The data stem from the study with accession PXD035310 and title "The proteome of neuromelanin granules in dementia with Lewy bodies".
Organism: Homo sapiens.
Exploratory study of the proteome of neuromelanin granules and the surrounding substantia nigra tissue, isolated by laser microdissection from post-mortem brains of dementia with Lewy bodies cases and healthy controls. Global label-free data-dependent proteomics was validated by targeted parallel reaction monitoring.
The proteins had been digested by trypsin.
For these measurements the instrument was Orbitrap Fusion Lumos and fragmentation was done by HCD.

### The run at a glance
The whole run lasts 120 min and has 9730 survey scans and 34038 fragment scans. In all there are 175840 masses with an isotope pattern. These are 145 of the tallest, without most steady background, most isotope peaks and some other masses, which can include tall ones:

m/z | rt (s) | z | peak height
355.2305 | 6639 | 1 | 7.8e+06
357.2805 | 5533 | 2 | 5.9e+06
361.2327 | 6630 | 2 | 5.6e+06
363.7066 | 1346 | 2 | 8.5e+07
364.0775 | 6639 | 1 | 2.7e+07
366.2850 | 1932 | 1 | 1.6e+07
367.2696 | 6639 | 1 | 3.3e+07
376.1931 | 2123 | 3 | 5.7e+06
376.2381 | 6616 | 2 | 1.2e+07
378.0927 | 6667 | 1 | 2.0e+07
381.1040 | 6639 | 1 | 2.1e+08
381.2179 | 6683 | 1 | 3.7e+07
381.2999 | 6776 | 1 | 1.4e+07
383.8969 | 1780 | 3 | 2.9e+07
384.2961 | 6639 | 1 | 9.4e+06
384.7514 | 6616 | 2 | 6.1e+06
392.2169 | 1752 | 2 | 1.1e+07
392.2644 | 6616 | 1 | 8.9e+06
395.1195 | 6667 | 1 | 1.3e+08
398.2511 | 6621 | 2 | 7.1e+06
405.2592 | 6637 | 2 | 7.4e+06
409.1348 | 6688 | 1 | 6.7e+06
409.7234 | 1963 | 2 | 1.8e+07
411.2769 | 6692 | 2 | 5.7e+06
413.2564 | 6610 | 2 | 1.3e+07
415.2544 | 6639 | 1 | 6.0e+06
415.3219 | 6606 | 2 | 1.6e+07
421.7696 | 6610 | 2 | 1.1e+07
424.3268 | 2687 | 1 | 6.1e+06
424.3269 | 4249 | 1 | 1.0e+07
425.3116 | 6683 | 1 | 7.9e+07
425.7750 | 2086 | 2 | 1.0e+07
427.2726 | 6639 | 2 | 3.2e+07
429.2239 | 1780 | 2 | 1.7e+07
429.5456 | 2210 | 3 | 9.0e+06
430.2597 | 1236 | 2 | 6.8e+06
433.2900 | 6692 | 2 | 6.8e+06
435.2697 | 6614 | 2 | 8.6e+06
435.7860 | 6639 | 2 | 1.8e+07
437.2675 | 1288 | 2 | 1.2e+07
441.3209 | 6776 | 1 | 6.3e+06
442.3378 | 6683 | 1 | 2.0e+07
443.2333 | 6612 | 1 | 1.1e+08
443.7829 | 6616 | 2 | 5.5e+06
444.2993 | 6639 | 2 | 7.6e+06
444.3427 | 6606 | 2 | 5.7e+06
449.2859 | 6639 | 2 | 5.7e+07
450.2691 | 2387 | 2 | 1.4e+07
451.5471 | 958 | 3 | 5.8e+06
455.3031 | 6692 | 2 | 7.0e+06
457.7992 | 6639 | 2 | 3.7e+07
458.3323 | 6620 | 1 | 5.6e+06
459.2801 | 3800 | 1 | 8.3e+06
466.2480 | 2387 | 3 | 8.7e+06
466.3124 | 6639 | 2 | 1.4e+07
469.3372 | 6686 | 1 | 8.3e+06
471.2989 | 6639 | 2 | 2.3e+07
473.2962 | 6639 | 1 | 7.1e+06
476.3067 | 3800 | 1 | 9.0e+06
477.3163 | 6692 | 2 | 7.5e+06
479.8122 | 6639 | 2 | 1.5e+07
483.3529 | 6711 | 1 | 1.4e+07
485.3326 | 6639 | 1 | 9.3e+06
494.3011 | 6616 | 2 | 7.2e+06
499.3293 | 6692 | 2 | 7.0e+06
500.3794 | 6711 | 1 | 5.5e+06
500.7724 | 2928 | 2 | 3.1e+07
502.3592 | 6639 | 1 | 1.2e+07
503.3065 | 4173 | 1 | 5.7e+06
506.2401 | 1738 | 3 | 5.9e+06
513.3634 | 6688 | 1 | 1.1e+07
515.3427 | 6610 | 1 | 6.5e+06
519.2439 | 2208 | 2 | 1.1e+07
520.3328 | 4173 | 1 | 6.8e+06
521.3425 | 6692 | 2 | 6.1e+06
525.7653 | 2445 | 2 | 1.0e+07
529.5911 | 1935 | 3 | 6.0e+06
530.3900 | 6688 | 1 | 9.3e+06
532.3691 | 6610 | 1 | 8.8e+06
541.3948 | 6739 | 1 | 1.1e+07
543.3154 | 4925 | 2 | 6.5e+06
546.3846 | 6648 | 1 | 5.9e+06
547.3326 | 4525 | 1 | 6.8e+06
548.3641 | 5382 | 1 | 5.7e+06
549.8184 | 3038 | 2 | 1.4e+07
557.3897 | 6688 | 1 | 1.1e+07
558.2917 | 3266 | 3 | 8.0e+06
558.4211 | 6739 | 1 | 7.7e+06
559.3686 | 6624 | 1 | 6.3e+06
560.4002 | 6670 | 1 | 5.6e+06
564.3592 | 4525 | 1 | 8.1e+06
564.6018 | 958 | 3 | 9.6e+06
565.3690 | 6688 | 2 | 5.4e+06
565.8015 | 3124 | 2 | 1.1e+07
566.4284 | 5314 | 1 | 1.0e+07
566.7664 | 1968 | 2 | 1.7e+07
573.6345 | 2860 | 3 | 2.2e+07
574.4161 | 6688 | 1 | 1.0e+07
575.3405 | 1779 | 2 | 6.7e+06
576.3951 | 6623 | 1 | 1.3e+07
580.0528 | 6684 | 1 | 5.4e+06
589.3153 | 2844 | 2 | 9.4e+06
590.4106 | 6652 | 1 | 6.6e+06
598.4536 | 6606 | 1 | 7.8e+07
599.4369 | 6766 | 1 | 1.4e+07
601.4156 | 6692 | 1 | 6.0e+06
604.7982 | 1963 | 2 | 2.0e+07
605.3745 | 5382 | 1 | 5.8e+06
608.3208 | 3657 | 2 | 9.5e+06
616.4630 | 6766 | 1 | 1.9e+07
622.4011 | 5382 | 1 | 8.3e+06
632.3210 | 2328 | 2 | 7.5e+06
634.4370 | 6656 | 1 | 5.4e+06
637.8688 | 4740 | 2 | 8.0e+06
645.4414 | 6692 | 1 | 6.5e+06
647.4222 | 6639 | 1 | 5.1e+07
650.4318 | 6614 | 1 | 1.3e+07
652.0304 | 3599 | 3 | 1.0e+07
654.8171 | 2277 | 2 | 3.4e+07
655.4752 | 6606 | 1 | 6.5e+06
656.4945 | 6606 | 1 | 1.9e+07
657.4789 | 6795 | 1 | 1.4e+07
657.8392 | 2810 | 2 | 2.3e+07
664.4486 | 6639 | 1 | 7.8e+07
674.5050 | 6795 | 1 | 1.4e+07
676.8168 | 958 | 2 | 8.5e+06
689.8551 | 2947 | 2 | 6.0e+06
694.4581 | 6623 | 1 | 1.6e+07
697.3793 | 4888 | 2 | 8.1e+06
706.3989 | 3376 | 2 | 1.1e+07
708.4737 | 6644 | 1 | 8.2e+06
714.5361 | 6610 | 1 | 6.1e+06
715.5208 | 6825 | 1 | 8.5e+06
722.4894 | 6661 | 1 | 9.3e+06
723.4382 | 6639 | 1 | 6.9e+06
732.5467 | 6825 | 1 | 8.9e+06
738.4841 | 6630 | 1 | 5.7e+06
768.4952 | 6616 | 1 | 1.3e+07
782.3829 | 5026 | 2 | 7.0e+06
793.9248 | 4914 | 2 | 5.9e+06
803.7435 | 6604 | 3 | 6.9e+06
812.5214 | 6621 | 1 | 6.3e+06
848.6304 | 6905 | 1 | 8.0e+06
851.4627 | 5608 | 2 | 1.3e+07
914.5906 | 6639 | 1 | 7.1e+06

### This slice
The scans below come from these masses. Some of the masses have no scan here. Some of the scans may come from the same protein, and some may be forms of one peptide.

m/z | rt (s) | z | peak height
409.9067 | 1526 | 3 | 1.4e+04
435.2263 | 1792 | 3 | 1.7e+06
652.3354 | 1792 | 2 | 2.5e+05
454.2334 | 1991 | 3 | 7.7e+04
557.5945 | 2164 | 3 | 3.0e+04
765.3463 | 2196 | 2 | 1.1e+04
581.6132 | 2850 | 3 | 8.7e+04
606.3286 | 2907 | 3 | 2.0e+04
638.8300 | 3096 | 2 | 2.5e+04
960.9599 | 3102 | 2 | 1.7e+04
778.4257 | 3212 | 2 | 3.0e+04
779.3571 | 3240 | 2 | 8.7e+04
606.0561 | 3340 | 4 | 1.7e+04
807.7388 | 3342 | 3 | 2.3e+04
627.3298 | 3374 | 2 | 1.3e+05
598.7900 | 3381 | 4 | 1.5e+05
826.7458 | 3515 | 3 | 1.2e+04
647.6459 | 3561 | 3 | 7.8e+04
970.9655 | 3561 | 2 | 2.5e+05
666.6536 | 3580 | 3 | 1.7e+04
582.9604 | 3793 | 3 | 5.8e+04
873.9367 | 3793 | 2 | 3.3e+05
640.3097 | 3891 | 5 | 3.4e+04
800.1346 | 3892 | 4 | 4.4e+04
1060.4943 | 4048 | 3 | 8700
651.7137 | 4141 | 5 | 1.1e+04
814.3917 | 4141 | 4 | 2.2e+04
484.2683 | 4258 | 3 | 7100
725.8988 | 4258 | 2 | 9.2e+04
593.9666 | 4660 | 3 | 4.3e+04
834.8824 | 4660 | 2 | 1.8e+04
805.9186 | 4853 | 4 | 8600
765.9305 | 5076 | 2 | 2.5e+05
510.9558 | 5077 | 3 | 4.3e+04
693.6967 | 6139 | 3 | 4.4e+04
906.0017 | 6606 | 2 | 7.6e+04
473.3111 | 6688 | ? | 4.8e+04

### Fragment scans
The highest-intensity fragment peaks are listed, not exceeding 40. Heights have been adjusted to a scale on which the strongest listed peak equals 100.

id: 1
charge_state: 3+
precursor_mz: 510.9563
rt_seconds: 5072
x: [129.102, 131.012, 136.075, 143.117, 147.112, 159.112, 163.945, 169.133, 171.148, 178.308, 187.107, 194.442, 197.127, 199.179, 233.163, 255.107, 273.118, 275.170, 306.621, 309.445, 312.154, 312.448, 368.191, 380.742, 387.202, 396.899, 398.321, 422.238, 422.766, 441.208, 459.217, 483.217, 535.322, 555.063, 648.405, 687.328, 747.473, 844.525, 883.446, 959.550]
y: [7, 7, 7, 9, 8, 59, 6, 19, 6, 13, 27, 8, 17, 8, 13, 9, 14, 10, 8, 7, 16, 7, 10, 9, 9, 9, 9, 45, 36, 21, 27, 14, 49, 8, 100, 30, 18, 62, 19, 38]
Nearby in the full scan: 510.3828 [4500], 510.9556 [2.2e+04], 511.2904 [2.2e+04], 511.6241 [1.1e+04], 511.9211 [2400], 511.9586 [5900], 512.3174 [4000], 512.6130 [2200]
Call: SVGNTIDPVILFQK
Estimated probability: 0.99
Labelled peaks:
mz,ion
147.112,y1+
275.170,y2+
422.238,y3+
535.322,y4+
648.405,y5+
747.473,y6+
844.525,y7+
422.766,y7++
959.550,y8+
187.107,b2+
459.217,b5+
687.328,b7+
883.446,b9+
129.102,y1-H2O+
441.208,b5-H2O+
159.112,a2+
169.133,internal-PV-CO
197.127,internal-PV
255.107,internal-GNT-H2O
273.118,internal-GNT
312.154,internal-DPV

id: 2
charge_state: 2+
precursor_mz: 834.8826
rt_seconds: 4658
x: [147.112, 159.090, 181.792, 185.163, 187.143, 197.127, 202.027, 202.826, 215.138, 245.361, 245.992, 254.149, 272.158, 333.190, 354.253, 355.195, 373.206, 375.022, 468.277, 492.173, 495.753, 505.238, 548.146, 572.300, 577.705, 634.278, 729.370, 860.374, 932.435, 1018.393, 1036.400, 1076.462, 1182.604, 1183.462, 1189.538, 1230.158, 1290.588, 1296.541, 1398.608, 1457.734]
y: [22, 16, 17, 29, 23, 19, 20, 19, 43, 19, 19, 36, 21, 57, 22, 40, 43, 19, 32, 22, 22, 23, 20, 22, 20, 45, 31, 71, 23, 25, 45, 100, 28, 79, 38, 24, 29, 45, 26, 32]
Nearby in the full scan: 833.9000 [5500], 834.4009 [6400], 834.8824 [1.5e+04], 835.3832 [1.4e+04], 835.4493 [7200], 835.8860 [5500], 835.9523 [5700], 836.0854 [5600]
Call: ASLTLFC(cam)P(ox)EEGDWK
Estimated probability: 0.70
Labelled peaks:
mz,ion
147.112,y1+
333.190,y2+
505.238,y4+
634.278,y5+
1036.400,y8+
1183.462,y9+
1296.541,y10+
272.158,b3+
373.206,b4+
1018.393,y8-H2O+
254.149,b3-H2O+
355.195,b4-H2O+
468.277,b5-H2O+
187.143,internal-LT-CO
197.127,internal-LT-H2O
215.138,internal-LT
159.090,imm. W

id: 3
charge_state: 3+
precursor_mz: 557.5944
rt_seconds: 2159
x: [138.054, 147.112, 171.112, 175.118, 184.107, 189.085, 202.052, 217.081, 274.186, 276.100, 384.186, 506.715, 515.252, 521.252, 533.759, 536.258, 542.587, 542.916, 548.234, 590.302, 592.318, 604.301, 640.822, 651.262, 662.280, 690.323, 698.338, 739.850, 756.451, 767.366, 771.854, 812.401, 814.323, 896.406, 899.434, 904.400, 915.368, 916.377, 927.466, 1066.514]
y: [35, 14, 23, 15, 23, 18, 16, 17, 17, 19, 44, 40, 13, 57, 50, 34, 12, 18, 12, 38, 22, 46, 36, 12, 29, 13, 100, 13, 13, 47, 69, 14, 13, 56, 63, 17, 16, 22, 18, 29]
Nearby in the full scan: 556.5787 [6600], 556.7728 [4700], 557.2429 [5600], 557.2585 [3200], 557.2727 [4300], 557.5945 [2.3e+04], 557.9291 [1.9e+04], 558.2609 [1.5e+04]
Call: (cam)-AM(ox)DTLGIEYGDKER
Estimated probability: 0.85
Labelled peaks:
mz,ion
175.118,y1+
604.301,y5+
767.366,y6+
384.186,y6++
896.406,y7+
1066.514,y9+
533.759,y9++
590.302,y10++
640.822,y11++
698.338,y12++
771.854,y13++
276.100,b2+
662.280,b6+
904.400,b8+
536.258,parent-CH4SO+++
171.112,internal-LG
189.085,internal-DT-CO
217.081,internal-DT

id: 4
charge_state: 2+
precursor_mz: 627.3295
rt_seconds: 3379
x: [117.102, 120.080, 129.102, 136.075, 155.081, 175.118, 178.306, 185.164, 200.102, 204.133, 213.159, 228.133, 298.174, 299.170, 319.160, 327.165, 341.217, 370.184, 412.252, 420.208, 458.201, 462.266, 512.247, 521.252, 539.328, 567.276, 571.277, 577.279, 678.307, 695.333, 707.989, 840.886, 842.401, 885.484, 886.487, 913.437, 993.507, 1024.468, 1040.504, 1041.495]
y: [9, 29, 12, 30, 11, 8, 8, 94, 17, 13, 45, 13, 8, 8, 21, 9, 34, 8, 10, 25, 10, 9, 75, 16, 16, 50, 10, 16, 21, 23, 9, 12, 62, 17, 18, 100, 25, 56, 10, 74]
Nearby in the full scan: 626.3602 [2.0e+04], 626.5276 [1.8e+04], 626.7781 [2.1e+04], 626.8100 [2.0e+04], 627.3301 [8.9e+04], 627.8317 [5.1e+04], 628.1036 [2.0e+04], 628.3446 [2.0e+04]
Call: LVQAFQFTD(cam)K
Estimated probability: 0.45
Runners-up: LVQAFQFTDK(cam), probability 0.30
Labelled peaks (best match):
mz,ion
319.160,y2+
420.208,y3+
567.276,y4+
695.333,y5+
842.401,y6+
913.437,y7+
1041.495,y8+
521.252,y8++
213.159,b2+
341.217,b3+
412.252,b4+
129.102,y1-H2O+
678.307,y5-NH3+
1024.468,y8-NH3+
512.247,y8-H2O++
185.164,a2+
200.102,internal-QA
228.133,internal-VQ
299.170,internal-VQA
120.080,imm. F

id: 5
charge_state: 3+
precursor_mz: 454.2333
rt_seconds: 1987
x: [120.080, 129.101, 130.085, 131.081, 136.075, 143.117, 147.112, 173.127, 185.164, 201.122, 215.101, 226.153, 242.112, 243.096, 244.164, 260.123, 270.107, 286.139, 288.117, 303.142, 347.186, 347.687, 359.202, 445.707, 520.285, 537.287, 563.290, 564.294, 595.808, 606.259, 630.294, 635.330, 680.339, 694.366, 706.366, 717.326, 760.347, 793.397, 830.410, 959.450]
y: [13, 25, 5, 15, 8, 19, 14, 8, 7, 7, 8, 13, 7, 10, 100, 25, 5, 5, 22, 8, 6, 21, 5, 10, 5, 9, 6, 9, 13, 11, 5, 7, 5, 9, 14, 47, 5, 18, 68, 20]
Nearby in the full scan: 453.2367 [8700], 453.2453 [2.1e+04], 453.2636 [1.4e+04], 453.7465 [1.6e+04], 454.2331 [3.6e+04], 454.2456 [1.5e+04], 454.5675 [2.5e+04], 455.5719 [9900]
Call: (cam)-TEISFRPNDPK
Estimated probability: 0.35
Labelled peaks:
mz,ion
147.112,y1+
244.164,y2+
537.287,y9++
288.117,b2+
129.101,y1-H2O+
130.085,y1-NH3+
226.153,y2-H2O+
270.107,b2-H2O+
131.081,a1+
260.123,a2+
120.080,imm. F

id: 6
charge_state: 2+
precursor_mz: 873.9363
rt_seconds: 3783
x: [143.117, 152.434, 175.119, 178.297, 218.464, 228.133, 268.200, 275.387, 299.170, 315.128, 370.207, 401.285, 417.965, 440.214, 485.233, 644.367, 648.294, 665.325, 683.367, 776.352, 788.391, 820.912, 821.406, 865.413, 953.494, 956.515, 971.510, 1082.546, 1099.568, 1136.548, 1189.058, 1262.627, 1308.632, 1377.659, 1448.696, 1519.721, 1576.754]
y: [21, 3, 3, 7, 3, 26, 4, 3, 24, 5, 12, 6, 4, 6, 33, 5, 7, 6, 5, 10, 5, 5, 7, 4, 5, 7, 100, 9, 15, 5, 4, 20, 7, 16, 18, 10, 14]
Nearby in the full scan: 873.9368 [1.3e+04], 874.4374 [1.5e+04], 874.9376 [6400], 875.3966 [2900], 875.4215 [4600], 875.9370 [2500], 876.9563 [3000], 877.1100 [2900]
Call: (cam)-IGAADYQPTEQDILR
Estimated probability: 0.85
Labelled peaks:
mz,ion
175.119,y1+
401.285,y3+
644.367,y5+
971.510,y8+
1099.568,y9+
1262.627,y10+
1377.659,y11+
1448.696,y12+
1519.721,y13+
1576.754,y14+
228.133,b2+
299.170,b3+
370.207,b4+
485.233,b5+
648.294,b6+
776.352,b7+
953.494,y8-H2O+
1082.546,y9-NH3+
143.117,a1+
865.413,parent-NH3++
315.128,internal-GAAD

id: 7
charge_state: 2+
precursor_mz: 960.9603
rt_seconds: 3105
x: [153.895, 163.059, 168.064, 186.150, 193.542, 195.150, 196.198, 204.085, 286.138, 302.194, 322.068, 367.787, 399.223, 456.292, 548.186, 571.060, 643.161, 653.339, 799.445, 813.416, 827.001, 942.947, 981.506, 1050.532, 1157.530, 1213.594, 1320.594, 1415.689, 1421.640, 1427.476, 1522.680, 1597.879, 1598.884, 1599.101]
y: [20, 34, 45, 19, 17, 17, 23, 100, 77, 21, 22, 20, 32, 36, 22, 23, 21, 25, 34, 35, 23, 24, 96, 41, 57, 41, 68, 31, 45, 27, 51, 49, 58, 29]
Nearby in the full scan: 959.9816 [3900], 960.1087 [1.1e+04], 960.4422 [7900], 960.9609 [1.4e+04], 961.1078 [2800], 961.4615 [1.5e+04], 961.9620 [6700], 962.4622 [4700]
Call: GEVITTYC(cam)P(ox)ANNEPIAR
Estimated probability: 0.35
Labelled peaks:
mz,ion
456.292,y4+
813.416,y7+
1157.530,y10+
1320.594,y11+
1421.640,y12+
1522.680,y13+
286.138,b3+
399.223,b4+

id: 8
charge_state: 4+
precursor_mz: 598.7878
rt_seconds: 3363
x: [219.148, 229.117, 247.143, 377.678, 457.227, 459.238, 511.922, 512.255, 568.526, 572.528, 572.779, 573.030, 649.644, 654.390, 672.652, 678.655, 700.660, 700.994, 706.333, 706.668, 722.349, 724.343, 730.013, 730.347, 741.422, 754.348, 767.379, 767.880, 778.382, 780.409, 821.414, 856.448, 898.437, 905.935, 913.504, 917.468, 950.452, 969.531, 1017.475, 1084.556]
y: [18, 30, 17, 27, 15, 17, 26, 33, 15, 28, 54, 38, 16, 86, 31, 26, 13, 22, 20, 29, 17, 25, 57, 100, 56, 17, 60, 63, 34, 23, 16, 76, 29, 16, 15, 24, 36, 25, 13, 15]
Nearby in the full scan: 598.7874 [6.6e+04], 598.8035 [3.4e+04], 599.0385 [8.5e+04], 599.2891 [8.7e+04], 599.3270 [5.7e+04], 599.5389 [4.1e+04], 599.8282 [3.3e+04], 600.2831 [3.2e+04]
Call: (cam)-VAMSHFEPNEYIHYDLLEK
Estimated probability: 0.20
Runners-up: VAMSH(cam)FEPNEYIHYDLLEK, probability 0.10
Labelled peaks (best match):
mz,ion
780.409,y6+
917.468,y7+
459.238,y7++
767.379,y12++
511.922,y12+++
649.644,y15+++
1017.475,y16++
678.655,y16+++
706.333,b17+++
754.348,internal-PNEYIH
512.255,y12+++ 13C
706.668,b17+++ 13C
767.880,y12++ 13C

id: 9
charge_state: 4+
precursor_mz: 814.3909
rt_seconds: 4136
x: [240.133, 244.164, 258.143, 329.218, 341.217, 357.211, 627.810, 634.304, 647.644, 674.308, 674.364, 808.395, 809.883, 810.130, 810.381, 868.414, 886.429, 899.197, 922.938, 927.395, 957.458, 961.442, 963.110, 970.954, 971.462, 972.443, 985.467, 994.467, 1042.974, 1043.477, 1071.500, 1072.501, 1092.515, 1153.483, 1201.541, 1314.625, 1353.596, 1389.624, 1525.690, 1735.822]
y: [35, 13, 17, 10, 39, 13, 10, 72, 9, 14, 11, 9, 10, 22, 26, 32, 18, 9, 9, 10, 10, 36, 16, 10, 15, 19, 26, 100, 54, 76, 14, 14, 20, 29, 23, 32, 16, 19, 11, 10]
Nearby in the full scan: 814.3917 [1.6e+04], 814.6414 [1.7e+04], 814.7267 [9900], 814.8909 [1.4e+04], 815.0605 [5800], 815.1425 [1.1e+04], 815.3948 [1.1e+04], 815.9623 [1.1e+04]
Call: unassigned

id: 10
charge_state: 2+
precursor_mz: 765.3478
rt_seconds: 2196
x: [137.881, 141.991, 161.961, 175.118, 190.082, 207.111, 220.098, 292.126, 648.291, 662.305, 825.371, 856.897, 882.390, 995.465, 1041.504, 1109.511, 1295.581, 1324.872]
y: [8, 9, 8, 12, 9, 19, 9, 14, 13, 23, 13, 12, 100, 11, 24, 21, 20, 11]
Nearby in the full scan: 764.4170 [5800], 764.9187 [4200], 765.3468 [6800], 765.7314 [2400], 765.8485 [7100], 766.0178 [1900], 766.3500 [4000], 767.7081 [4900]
Call: AYGENIGYSEK(fo)DR
Estimated probability: 0.85
Labelled peaks:
mz,ion
175.118,y1+
662.305,y5+
825.371,y6+
882.390,y7+
995.465,y8+
1109.511,y9+
1295.581,y11+
292.126,b3+
648.291,b6+
207.111,a2+

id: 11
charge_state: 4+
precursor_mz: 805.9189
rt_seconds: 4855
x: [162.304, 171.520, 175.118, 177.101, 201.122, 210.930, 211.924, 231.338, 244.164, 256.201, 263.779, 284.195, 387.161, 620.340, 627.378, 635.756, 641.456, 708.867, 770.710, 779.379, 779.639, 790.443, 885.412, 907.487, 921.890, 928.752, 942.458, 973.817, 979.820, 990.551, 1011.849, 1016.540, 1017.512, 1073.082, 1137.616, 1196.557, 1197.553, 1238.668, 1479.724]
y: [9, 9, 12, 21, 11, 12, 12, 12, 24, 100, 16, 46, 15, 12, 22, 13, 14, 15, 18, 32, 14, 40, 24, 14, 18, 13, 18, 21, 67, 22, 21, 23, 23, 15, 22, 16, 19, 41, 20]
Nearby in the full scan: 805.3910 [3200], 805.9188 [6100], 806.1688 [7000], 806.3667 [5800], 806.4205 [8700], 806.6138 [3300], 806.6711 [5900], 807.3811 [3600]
Call: (cam)-ILLDQGQTHSVETPYGSVTFTVYGTPKPK
Estimated probability: 0.35
Labelled peaks:
mz,ion
244.164,y2+
627.378,y6+
790.443,y7+
990.551,y9+
1137.616,y10+
1238.668,y11+
979.820,y27+++
1017.512,y28+++
284.195,b2+
1479.724,b13+
942.458,b17++
256.201,a2+
201.122,internal-VT

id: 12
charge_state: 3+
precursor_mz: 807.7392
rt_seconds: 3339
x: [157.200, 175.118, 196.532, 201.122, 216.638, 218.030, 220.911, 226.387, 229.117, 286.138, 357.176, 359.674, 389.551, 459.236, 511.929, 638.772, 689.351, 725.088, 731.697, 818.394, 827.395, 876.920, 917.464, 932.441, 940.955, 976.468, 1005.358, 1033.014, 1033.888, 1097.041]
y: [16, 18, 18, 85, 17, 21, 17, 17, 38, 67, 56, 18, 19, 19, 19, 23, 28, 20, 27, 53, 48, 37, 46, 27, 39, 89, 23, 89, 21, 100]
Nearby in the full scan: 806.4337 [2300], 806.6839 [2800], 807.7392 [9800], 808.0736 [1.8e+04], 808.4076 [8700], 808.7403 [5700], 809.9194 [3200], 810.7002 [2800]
Call: DLGALAQVHAENGDIVEEEQKR
Estimated probability: 0.99
Labelled peaks:
mz,ion
175.118,y1+
689.351,y5+
818.394,y6+
917.464,y7+
459.236,y7++
827.395,y14++
876.920,y15++
940.955,y16++
976.468,y17++
1033.014,y18++
1097.041,y20++
731.697,y20+++
229.117,b2+
286.138,b3+
357.176,b4+
932.441,y16-NH3++
201.122,a2+

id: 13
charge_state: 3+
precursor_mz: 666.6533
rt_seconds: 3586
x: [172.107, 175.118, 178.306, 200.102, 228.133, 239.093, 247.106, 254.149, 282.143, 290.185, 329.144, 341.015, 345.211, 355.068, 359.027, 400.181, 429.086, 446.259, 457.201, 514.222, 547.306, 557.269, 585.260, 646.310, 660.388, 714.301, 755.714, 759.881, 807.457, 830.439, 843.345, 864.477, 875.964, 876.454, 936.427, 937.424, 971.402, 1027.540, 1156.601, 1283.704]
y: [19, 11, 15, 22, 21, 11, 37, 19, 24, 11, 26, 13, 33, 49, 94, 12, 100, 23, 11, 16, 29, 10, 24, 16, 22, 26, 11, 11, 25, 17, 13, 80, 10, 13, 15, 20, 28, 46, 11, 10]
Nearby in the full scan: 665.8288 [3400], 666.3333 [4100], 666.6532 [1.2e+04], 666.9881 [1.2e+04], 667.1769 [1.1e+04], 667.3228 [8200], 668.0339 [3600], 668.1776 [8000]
Call: (cam)-AAEAGGAEEQYGFLTTPTK
Estimated probability: 0.75
Labelled peaks:
mz,ion
345.211,y3+
446.259,y4+
547.306,y5+
660.388,y6+
807.457,y7+
864.477,y8+
1027.540,y9+
200.102,b2+
329.144,b3+
400.181,b4+
457.201,b5+
514.222,b6+
585.260,b7+
714.301,b8+
843.345,b9+
971.402,b10+
172.107,a2+
557.269,a7+

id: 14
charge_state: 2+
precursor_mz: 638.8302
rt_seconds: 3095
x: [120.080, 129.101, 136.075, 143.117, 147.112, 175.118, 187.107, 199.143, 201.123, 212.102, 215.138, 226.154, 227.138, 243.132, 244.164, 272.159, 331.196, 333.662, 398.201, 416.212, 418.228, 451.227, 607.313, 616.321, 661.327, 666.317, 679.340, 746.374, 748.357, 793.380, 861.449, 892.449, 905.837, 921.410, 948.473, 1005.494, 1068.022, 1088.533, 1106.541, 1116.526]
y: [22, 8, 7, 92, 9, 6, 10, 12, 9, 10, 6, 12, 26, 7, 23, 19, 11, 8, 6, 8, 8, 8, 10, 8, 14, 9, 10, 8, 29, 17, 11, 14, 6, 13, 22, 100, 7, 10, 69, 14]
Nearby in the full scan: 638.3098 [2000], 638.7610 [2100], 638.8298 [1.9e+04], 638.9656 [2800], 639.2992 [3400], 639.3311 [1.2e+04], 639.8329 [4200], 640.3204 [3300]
Call: (cam)-LTGSLSGWSSPK
Estimated probability: 0.80
Labelled peaks:
mz,ion
147.112,y1+
244.164,y2+
331.196,y3+
418.228,y4+
661.327,y6+
748.357,y7+
861.449,y8+
948.473,y9+
1005.494,y10+
1106.541,y11+
272.159,b2+
416.212,b4+
616.321,b6+
129.101,y1-H2O+
226.154,y2-H2O+
227.138,y2-NH3+
1088.533,y11-H2O+
398.201,b4-H2O+
143.117,a1+
201.123,internal-SL

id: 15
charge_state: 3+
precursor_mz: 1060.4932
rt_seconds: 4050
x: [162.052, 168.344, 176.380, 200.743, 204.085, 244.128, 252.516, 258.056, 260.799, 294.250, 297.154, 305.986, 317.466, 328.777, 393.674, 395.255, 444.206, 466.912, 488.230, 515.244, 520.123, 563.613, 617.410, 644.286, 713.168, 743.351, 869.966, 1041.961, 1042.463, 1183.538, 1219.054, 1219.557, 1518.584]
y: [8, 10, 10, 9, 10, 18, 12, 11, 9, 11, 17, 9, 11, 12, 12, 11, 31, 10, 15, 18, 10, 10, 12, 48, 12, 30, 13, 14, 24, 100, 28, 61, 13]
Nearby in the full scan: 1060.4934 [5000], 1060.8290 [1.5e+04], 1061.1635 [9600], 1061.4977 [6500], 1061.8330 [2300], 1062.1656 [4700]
Call: (cam)-VSAEAEVAPVSPEVTQEVVEEHC(cam)ASPEDK
Estimated probability: 0.40
Labelled peaks:
mz,ion
488.230,y4+
1041.961,y18++
1183.538,y21++
1219.054,y22++
244.128,b2+
444.206,b4+
515.244,b5+
644.286,b6+
743.351,b7+
297.154,b3-H2O+
1042.463,y18++ 13C
1219.557,y22++ 13C

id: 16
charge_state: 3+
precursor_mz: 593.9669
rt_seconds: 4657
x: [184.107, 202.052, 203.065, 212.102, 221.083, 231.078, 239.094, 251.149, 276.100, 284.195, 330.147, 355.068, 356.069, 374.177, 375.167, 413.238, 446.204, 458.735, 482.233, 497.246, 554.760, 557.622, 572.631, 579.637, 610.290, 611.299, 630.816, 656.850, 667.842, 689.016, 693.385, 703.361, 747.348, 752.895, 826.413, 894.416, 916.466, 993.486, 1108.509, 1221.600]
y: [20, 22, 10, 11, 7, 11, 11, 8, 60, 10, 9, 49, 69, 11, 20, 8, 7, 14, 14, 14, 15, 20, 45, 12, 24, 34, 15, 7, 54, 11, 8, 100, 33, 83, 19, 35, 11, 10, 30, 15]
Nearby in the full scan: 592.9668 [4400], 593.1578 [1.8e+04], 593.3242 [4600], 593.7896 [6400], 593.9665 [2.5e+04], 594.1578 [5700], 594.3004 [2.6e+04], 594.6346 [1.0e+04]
Call: (cam)-AM(ox)VALIDVFHQYSGR
Estimated probability: 0.80
Labelled peaks:
mz,ion
482.233,y4+
610.290,y5+
747.348,y6+
374.177,y6++
894.416,y7+
993.486,y8+
497.246,y8++
1108.509,y9+
554.760,y9++
1221.600,y10+
611.299,y10++
667.842,y11++
703.361,y12++
752.895,y13++
826.413,y14++
276.100,b2+
375.167,b3+
446.204,b4+
212.102,b2-CH4SO+
572.631,parent-CH4SO+++
284.195,internal-VAL
413.238,internal-ALID

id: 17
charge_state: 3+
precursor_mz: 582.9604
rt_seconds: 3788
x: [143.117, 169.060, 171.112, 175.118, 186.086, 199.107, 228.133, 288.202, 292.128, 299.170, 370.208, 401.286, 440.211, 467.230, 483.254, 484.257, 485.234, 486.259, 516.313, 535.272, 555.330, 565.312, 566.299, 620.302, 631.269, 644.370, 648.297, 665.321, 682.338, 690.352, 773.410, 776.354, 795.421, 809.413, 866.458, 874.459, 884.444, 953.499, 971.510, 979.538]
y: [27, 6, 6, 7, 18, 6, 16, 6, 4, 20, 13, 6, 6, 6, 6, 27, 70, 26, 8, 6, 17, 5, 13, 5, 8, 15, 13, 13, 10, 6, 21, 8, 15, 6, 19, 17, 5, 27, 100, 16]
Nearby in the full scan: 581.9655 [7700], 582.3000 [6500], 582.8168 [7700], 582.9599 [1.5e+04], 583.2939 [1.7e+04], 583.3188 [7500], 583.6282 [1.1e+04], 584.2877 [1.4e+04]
Same neutral mass as scan 6, at another charge and at about the same time. The peaks in common include that scan's b4+, b5+, b6+, b7+, y1+, y3+, y5+ and y8+.
Call: (cam)-IGAADYQPTEQDILR
Estimated probability: 0.90
Labelled peaks:
mz,ion
175.118,y1+
288.202,y2+
401.286,y3+
516.313,y4+
644.370,y5+
773.410,y6+
874.459,y7+
971.510,y8+
486.259,y8++
171.112,b1+
228.133,b2+
299.170,b3+
370.208,b4+
485.234,b5+
648.297,b6+
776.354,b7+
953.499,y8-H2O+
143.117,a1+
620.302,a6+
199.107,internal-PT
292.128,internal-YQ

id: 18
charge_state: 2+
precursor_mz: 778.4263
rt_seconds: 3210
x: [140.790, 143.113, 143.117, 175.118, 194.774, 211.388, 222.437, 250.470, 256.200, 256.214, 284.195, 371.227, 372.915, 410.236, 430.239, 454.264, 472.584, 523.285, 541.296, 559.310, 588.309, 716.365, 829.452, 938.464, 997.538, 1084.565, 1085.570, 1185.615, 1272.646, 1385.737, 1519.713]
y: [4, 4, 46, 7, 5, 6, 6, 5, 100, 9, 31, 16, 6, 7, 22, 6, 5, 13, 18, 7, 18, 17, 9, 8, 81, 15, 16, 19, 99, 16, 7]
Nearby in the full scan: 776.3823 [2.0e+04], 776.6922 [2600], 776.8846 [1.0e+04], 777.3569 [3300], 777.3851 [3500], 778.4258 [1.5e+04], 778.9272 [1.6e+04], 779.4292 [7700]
Call: (cam)-LLSTSPALQGTPASR
Estimated probability: 0.80
Labelled peaks:
mz,ion
175.118,y1+
430.239,y4+
588.309,y6+
716.365,y7+
829.452,y8+
997.538,y10+
1084.565,y11+
1185.615,y12+
1272.646,y13+
1385.737,y14+
284.195,b2+
371.227,b3+
559.310,b5+
454.264,b4-H2O+
541.296,b5-H2O+
143.117,a1+
256.200,a2+
410.236,internal-PALQ
1085.570,y11+ 13C

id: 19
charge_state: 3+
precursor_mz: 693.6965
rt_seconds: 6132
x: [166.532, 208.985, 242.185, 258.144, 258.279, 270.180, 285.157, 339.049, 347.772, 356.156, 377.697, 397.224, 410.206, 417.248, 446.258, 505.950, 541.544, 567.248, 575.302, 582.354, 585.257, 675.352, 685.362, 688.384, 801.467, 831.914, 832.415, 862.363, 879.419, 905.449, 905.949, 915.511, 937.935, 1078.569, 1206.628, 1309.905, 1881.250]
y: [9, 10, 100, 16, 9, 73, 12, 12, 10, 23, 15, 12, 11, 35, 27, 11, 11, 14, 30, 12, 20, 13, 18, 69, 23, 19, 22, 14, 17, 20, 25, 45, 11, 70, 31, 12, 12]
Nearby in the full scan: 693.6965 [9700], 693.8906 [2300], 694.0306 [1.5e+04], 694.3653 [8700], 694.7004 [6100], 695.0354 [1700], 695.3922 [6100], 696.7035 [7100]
Call: (cam)-VLFPGNSTQYNILEGLEK
Estimated probability: 0.70
Labelled peaks:
mz,ion
446.258,y4+
575.302,y5+
688.384,y6+
801.467,y7+
915.511,y8+
1078.569,y9+
1206.628,y10+
831.914,y15++
905.449,y16++
270.180,b2+
417.248,b3+
685.362,b6+
258.144,y2-H2O+
242.185,a2+
356.156,internal-PGNS
585.257,internal-PGNSTQ
832.415,y15++ 13C
905.949,y16++ 13C

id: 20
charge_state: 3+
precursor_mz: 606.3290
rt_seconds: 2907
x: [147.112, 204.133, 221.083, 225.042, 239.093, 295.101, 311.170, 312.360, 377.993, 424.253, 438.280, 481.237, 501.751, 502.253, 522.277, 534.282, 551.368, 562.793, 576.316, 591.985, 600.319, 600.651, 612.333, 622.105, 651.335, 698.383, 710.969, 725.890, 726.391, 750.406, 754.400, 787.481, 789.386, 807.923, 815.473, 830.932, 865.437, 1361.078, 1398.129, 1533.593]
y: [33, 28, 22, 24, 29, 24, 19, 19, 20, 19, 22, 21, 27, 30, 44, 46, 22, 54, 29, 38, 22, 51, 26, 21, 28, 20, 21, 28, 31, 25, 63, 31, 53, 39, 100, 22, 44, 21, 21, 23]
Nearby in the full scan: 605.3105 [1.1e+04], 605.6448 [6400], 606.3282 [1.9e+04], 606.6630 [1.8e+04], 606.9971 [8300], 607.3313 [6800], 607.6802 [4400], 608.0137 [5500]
Call: none found

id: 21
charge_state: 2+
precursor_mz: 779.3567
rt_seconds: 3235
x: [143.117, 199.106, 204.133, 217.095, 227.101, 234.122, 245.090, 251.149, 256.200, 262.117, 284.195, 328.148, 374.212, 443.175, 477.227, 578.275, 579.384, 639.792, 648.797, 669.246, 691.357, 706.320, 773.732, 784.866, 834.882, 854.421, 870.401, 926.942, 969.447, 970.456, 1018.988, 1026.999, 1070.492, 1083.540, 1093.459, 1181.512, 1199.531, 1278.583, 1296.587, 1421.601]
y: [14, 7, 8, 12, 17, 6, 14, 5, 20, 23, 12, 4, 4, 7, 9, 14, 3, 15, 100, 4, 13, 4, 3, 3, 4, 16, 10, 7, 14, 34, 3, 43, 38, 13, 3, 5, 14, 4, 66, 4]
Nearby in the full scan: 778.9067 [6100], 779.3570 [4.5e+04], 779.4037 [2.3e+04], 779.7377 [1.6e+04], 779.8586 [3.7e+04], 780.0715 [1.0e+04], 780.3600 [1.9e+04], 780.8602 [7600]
Call: FNPETDYLTGTDGK
Estimated probability: 0.99
Labelled peaks:
mz,ion
204.133,y2+
477.227,y5+
578.275,y6+
691.357,y7+
854.421,y8+
969.447,y9+
1070.492,y10+
1199.531,y11+
1296.587,y12+
648.797,y12++
262.117,b2+
1278.583,y12-H2O+
639.792,y12-H2O++
245.090,b2-NH3+
234.122,a2+
199.106,internal-PE-CO
227.101,internal-PE
328.148,internal-PET
443.175,internal-PETD

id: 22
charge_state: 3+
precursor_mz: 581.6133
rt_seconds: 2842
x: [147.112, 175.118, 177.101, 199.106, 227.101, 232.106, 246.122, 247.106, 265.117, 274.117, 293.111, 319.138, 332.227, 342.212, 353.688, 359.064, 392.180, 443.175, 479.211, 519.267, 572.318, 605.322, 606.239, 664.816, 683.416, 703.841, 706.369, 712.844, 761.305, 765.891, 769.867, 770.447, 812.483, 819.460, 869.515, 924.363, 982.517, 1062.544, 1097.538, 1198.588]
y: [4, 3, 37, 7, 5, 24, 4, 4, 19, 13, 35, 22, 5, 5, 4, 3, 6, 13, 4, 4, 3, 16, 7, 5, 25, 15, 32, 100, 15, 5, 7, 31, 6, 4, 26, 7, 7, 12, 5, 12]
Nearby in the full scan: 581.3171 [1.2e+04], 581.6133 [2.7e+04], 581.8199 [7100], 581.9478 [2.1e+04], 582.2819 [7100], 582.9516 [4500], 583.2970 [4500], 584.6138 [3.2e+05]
Call: (cam)-FNPETDYLTGTDGKK
Estimated probability: 0.85
Labelled peaks:
mz,ion
147.112,y1+
332.227,y3+
605.322,y6+
706.369,y7+
353.688,y7++
819.460,y8+
982.517,y9+
1097.538,y10+
1198.588,y11+
712.844,y13++
769.867,y14++
319.138,b2+
761.305,b6+
924.363,b7+
703.841,y13-H2O++
177.101,a1+
199.106,internal-PE-CO
227.101,internal-PE
392.180,internal-DYL
443.175,internal-PETD
606.239,internal-PETDY

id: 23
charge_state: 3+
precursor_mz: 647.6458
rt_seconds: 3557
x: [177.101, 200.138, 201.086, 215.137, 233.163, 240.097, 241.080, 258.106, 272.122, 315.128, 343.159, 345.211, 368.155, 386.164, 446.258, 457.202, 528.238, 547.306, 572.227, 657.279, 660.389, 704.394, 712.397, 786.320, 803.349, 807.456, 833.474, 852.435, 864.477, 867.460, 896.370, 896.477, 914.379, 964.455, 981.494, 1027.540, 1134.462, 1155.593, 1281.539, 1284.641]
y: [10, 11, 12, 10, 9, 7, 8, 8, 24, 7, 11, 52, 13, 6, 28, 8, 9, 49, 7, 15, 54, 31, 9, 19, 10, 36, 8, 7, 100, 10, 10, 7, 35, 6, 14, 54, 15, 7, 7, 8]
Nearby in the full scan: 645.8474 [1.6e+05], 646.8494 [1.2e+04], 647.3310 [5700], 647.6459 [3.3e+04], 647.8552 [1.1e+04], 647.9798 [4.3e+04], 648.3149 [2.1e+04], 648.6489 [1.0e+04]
Call: AAEAGGAEEQYGFLTTPTK
Estimated probability: 0.99
Labelled peaks:
mz,ion
345.211,y3+
446.258,y4+
547.306,y5+
660.389,y6+
807.456,y7+
864.477,y8+
1027.540,y9+
1155.593,y10+
1284.641,y11+
272.122,b3+
343.159,b4+
457.202,b6+
528.238,b7+
657.279,b8+
786.320,b9+
914.379,b10+
1134.462,b12+
1281.539,b13+
896.370,b10-H2O+
201.086,internal-AE
215.137,internal-LT
240.097,internal-EQ-H2O
258.106,internal-EQ
315.128,internal-EAGG
368.155,internal-YGF

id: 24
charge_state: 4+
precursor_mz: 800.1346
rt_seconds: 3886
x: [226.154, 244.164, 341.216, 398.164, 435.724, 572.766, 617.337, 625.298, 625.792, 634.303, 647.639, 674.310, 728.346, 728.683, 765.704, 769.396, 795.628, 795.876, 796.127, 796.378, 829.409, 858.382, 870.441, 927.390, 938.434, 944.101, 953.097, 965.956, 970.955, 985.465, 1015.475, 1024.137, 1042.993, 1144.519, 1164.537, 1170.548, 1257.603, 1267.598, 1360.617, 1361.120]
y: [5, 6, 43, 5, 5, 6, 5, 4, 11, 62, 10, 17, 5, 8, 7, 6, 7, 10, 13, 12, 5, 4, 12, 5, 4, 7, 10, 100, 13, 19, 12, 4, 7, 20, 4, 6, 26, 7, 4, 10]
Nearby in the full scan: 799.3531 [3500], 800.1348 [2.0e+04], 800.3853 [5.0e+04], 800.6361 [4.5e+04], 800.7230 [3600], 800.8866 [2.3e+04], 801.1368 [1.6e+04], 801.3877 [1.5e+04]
Call: FRLEAPDADELPKGEFDPGQDTYQHPPK
Estimated probability: 0.99
Labelled peaks:
mz,ion
244.164,y2+
341.216,y3+
769.396,y6+
870.441,y7+
435.724,y7++
985.465,y8+
1170.548,y10+
1267.598,y11+
634.303,y11++
858.382,y15++
970.955,y17++
647.639,y17+++
728.346,y19+++
617.337,b5+
829.409,b7+
1015.475,b9+
1144.519,b10+
572.766,b10++
1257.603,b11+
965.956,b17++
1042.993,b19++
1164.537,b21++
1360.617,b24++
953.097,b25+++
226.154,y2-H2O+
625.298,y11-H2O++
625.792,y11-NH3++
795.628,parent-H2O++++
795.876,parent-NH3++++
398.164,internal-DPGQ
674.310,internal-PKGEFD
728.683,y19+++ 13C
796.127,parent-NH3++++ 13C
796.378,parent-NH3++++ 13C2
1361.120,b24++ 13C

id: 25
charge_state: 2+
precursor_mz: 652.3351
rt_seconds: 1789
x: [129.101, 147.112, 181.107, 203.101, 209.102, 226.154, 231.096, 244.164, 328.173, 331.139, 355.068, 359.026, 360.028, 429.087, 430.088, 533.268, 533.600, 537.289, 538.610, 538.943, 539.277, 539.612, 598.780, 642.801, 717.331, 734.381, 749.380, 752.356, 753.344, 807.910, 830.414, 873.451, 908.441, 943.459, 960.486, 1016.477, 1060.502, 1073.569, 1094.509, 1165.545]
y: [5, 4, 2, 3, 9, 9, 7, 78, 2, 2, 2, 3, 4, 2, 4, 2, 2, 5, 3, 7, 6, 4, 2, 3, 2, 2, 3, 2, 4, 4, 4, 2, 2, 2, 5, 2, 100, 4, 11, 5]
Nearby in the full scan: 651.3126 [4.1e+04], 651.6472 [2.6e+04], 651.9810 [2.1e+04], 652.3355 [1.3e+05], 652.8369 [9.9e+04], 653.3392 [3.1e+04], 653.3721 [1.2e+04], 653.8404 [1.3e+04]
Call: TEISFRPNDPK
Estimated probability: 0.99
Labelled peaks:
mz,ion
147.112,y1+
244.164,y2+
873.451,y7+
960.486,y8+
1073.569,y9+
537.289,y9++
231.096,b2+
734.381,b6+
1060.502,b9+
129.101,y1-H2O+
226.154,y2-H2O+
943.459,y8-NH3+
203.101,a2+

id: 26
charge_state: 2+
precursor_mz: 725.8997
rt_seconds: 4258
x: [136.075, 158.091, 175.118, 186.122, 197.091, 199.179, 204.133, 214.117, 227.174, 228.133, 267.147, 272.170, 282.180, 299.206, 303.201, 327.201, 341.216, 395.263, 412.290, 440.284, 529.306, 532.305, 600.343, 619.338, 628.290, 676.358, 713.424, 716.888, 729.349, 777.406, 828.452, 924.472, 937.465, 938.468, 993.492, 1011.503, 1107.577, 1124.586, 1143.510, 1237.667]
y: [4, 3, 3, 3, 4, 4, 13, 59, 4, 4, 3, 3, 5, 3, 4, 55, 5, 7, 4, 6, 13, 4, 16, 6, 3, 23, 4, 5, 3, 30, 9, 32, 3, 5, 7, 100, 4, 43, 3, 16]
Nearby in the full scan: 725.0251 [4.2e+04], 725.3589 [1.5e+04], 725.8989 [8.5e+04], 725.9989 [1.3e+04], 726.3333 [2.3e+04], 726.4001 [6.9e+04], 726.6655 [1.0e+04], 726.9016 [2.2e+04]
Call: VNLLSFTGSTQVGK
Estimated probability: 0.99
Labelled peaks:
mz,ion
204.133,y2+
303.201,y3+
532.305,y5+
619.338,y6+
676.358,y7+
777.406,y8+
924.472,y9+
1011.503,y10+
1124.586,y11+
1237.667,y12+
214.117,b2+
327.201,b3+
440.284,b4+
993.492,y10-H2O+
197.091,b2-NH3+
186.122,a2+
299.206,a3+
412.290,a4+
716.888,parent-H2O++
199.179,internal-LL-CO
227.174,internal-LL
228.133,internal-NL
341.216,internal-NLL
Looks chimeric with: EHINLGC(cam)DM(ox)DFDIAGPSIR (3+, m/z 726.00): y1+ 175.118, y5+ 529.306, y6+ 600.343, y7+ 713.424, y8+ 828.452

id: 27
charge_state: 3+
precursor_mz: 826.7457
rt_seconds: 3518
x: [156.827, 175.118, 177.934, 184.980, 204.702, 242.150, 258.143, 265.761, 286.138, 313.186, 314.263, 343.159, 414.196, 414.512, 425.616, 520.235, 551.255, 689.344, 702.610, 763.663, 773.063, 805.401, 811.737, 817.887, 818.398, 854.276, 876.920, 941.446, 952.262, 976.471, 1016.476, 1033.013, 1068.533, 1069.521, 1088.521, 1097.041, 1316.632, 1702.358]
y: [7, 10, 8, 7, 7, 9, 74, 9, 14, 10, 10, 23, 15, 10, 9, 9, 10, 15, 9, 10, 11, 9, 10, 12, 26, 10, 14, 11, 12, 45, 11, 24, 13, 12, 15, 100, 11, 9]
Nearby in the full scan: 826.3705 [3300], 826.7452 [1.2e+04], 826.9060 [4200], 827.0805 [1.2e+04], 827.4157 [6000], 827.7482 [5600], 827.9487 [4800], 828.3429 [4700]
Call: (cam)-DLGALAQVHAENGDIVEEEQKR
Estimated probability: 0.35
Labelled peaks:
mz,ion
175.118,y1+
818.398,y6+
1316.632,y11+
876.920,y15++
976.471,y17++
1033.013,y18++
1068.533,y19++
1097.041,y20++
286.138,b2+
343.159,b3+
414.196,b4+
258.143,a2+
242.150,internal-LGA
313.186,internal-LAQ

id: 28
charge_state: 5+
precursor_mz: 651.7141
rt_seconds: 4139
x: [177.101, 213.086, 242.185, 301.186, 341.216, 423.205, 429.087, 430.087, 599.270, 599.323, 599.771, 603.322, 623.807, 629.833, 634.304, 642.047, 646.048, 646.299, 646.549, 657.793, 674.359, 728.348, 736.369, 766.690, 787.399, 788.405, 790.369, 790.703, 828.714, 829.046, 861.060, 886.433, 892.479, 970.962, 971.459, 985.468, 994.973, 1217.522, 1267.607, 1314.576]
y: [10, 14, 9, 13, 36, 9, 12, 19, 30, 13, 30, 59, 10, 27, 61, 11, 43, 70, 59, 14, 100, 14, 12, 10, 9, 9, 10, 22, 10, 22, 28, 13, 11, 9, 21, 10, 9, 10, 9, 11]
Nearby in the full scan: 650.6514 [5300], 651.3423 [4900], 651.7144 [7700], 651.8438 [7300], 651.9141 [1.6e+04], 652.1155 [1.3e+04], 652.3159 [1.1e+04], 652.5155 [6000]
Call: (cam)-FRLEAPDADELPKGEFDPGQDTYQHPPK
Estimated probability: 0.35
Labelled peaks:
mz,ion
341.216,y3+
985.468,y8+
1267.607,y11+
634.304,y11++
423.205,y11+++
970.962,y17++
728.348,y19+++
766.690,y20+++
790.369,y21+++
828.714,y22+++
861.060,y23+++
603.322,b4+
674.359,b5+
886.433,b7+
177.101,a1+
213.086,internal-PD
790.703,y21+++ 13C
829.046,y22+++ 13C

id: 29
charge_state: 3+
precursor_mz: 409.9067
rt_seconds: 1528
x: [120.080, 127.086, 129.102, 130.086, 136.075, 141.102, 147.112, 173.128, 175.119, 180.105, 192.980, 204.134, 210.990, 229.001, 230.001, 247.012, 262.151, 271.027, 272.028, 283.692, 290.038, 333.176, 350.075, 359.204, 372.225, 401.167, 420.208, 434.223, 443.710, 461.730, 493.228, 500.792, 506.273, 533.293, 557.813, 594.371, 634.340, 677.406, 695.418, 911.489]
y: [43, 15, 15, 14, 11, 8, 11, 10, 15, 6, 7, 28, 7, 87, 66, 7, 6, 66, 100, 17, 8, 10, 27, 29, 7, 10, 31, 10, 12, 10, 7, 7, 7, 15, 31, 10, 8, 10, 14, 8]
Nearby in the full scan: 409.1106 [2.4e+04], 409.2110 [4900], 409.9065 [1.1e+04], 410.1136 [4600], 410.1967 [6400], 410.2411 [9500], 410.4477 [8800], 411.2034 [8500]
Call: LNRPLTLSE(cam)K
Estimated probability: 0.75
Labelled peaks:
mz,ion
147.112,y1+
333.176,y2+
420.208,y3+
533.293,y4+
634.340,y5+
500.792,y8++
557.813,y9++
594.371,b5+
695.418,b6+
129.102,y1-H2O+
130.086,y1-NH3+
677.406,b6-H2O+

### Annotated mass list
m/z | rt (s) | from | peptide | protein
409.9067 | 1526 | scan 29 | LNRPLTLSE(cam)K (uncertain) | ACO2, if the peptide is right
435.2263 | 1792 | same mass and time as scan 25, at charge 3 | TEISFRPNDPK | ATP1B1
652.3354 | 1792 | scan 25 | TEISFRPNDPK | ATP1B1
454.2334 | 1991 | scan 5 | (cam)-TEISFRPNDPK (only a guess) | ATP1B1, if the peptide is right
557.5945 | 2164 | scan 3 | (cam)-AM(ox)DTLGIEYGDKER | GNAO1
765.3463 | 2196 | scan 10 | AYGENIGYSEK(fo)DR | ATP1B1
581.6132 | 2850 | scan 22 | (cam)-FNPETDYLTGTDGKK | ACO2
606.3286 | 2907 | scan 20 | unassigned | -
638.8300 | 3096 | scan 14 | (cam)-LTGSLSGWSSPK (uncertain) | ACO2, if the peptide is right
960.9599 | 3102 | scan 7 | GEVITTYC(cam)P(ox)ANNEPIAR (only a guess) | ALDH7A1, if the peptide is right
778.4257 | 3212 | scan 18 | (cam)-LLSTSPALQGTPASR (uncertain) | NCDN, if the peptide is right
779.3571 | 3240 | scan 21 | FNPETDYLTGTDGK | ACO2
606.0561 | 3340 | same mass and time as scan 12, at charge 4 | DLGALAQVHAENGDIVEEEQKR | DPYSL4
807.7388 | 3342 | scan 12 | DLGALAQVHAENGDIVEEEQKR | DPYSL4
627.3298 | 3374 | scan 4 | LVQAFQFTD(cam)K (only a guess) | PRDX1, if the peptide is right
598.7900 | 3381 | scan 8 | (cam)-VAMSHFEPNEYIHYDLLEK (only a guess) | ACO2, if the peptide is right
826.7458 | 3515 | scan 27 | (cam)-DLGALAQVHAENGDIVEEEQKR (only a guess) | DPYSL4, if the peptide is right
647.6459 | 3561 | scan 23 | AAEAGGAEEQYGFLTTPTK | MAP1B
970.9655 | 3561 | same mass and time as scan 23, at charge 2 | AAEAGGAEEQYGFLTTPTK | MAP1B
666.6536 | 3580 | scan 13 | (cam)-AAEAGGAEEQYGFLTTPTK (uncertain) | MAP1B, if the peptide is right
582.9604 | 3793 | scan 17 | (cam)-IGAADYQPTEQDILR | GNAO1
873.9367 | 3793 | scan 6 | (cam)-IGAADYQPTEQDILR | GNAO1
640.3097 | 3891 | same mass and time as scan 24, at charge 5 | FRLEAPDADELPKGEFDPGQDTYQHPPK | ACO2
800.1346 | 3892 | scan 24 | FRLEAPDADELPKGEFDPGQDTYQHPPK | ACO2
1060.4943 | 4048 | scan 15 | (cam)-VSAEAEVAPVSPEVTQEVVEEHC(cam)ASPEDK (only a guess) | MAP1B, if the peptide is right
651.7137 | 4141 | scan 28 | (cam)-FRLEAPDADELPKGEFDPGQDTYQHPPK (only a guess) | ACO2, if the peptide is right
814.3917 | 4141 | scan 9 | unassigned | -
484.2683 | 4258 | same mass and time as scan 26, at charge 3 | VNLLSFTGSTQVGK | ALDH7A1
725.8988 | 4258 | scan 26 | VNLLSFTGSTQVGK | ALDH7A1
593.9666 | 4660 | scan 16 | (cam)-AM(ox)VALIDVFHQYSGR (uncertain) | S100B, if the peptide is right
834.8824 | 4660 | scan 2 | ASLTLFC(cam)P(ox)EEGDWK (uncertain) | MAP1B, if the peptide is right
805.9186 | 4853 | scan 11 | (cam)-ILLDQGQTHSVETPYGSVTFTVYGTPKPK (only a guess) | NDRG2, if the peptide is right
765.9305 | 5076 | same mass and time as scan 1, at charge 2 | SVGNTIDPVILFQK | MAP1B
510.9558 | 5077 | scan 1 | SVGNTIDPVILFQK | MAP1B
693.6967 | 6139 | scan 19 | (cam)-VLFPGNSTQYNILEGLEK (uncertain) | MAP1B, if the peptide is right
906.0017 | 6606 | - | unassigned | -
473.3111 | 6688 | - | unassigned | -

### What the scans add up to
- Scans 1 and 23: 2 peptides of Microtubule-associated protein 1B (MAP1B, P46821). These scans cover residues 401-414 and 1052-1070 of its 2468 residues. Scans 2, 13, 15 and 19 may belong here too.
- Scans 3, 6 and 17: 2 peptides of Guanine nucleotide-binding protein G(o) subunit alpha (GNAO1, P09471). These scans cover residues 87-100 and 163-177 of its 354 residues.
- Scans 10 and 25: 2 peptides of Sodium/potassium-transporting ATPase subunit beta-1 (ATP1B1, P05026). These scans cover residues 86-96 and 278-290 of its 303 residues. Scan 5 may belong here too.
- Scans 21, 22 and 24: 3 peptides of Aconitate hydratase, mitochondrial (ACO2, Q99798). These scans cover residues 507-549 of its 780 residues. Scans 8, 14, 28 and 29 may belong here too.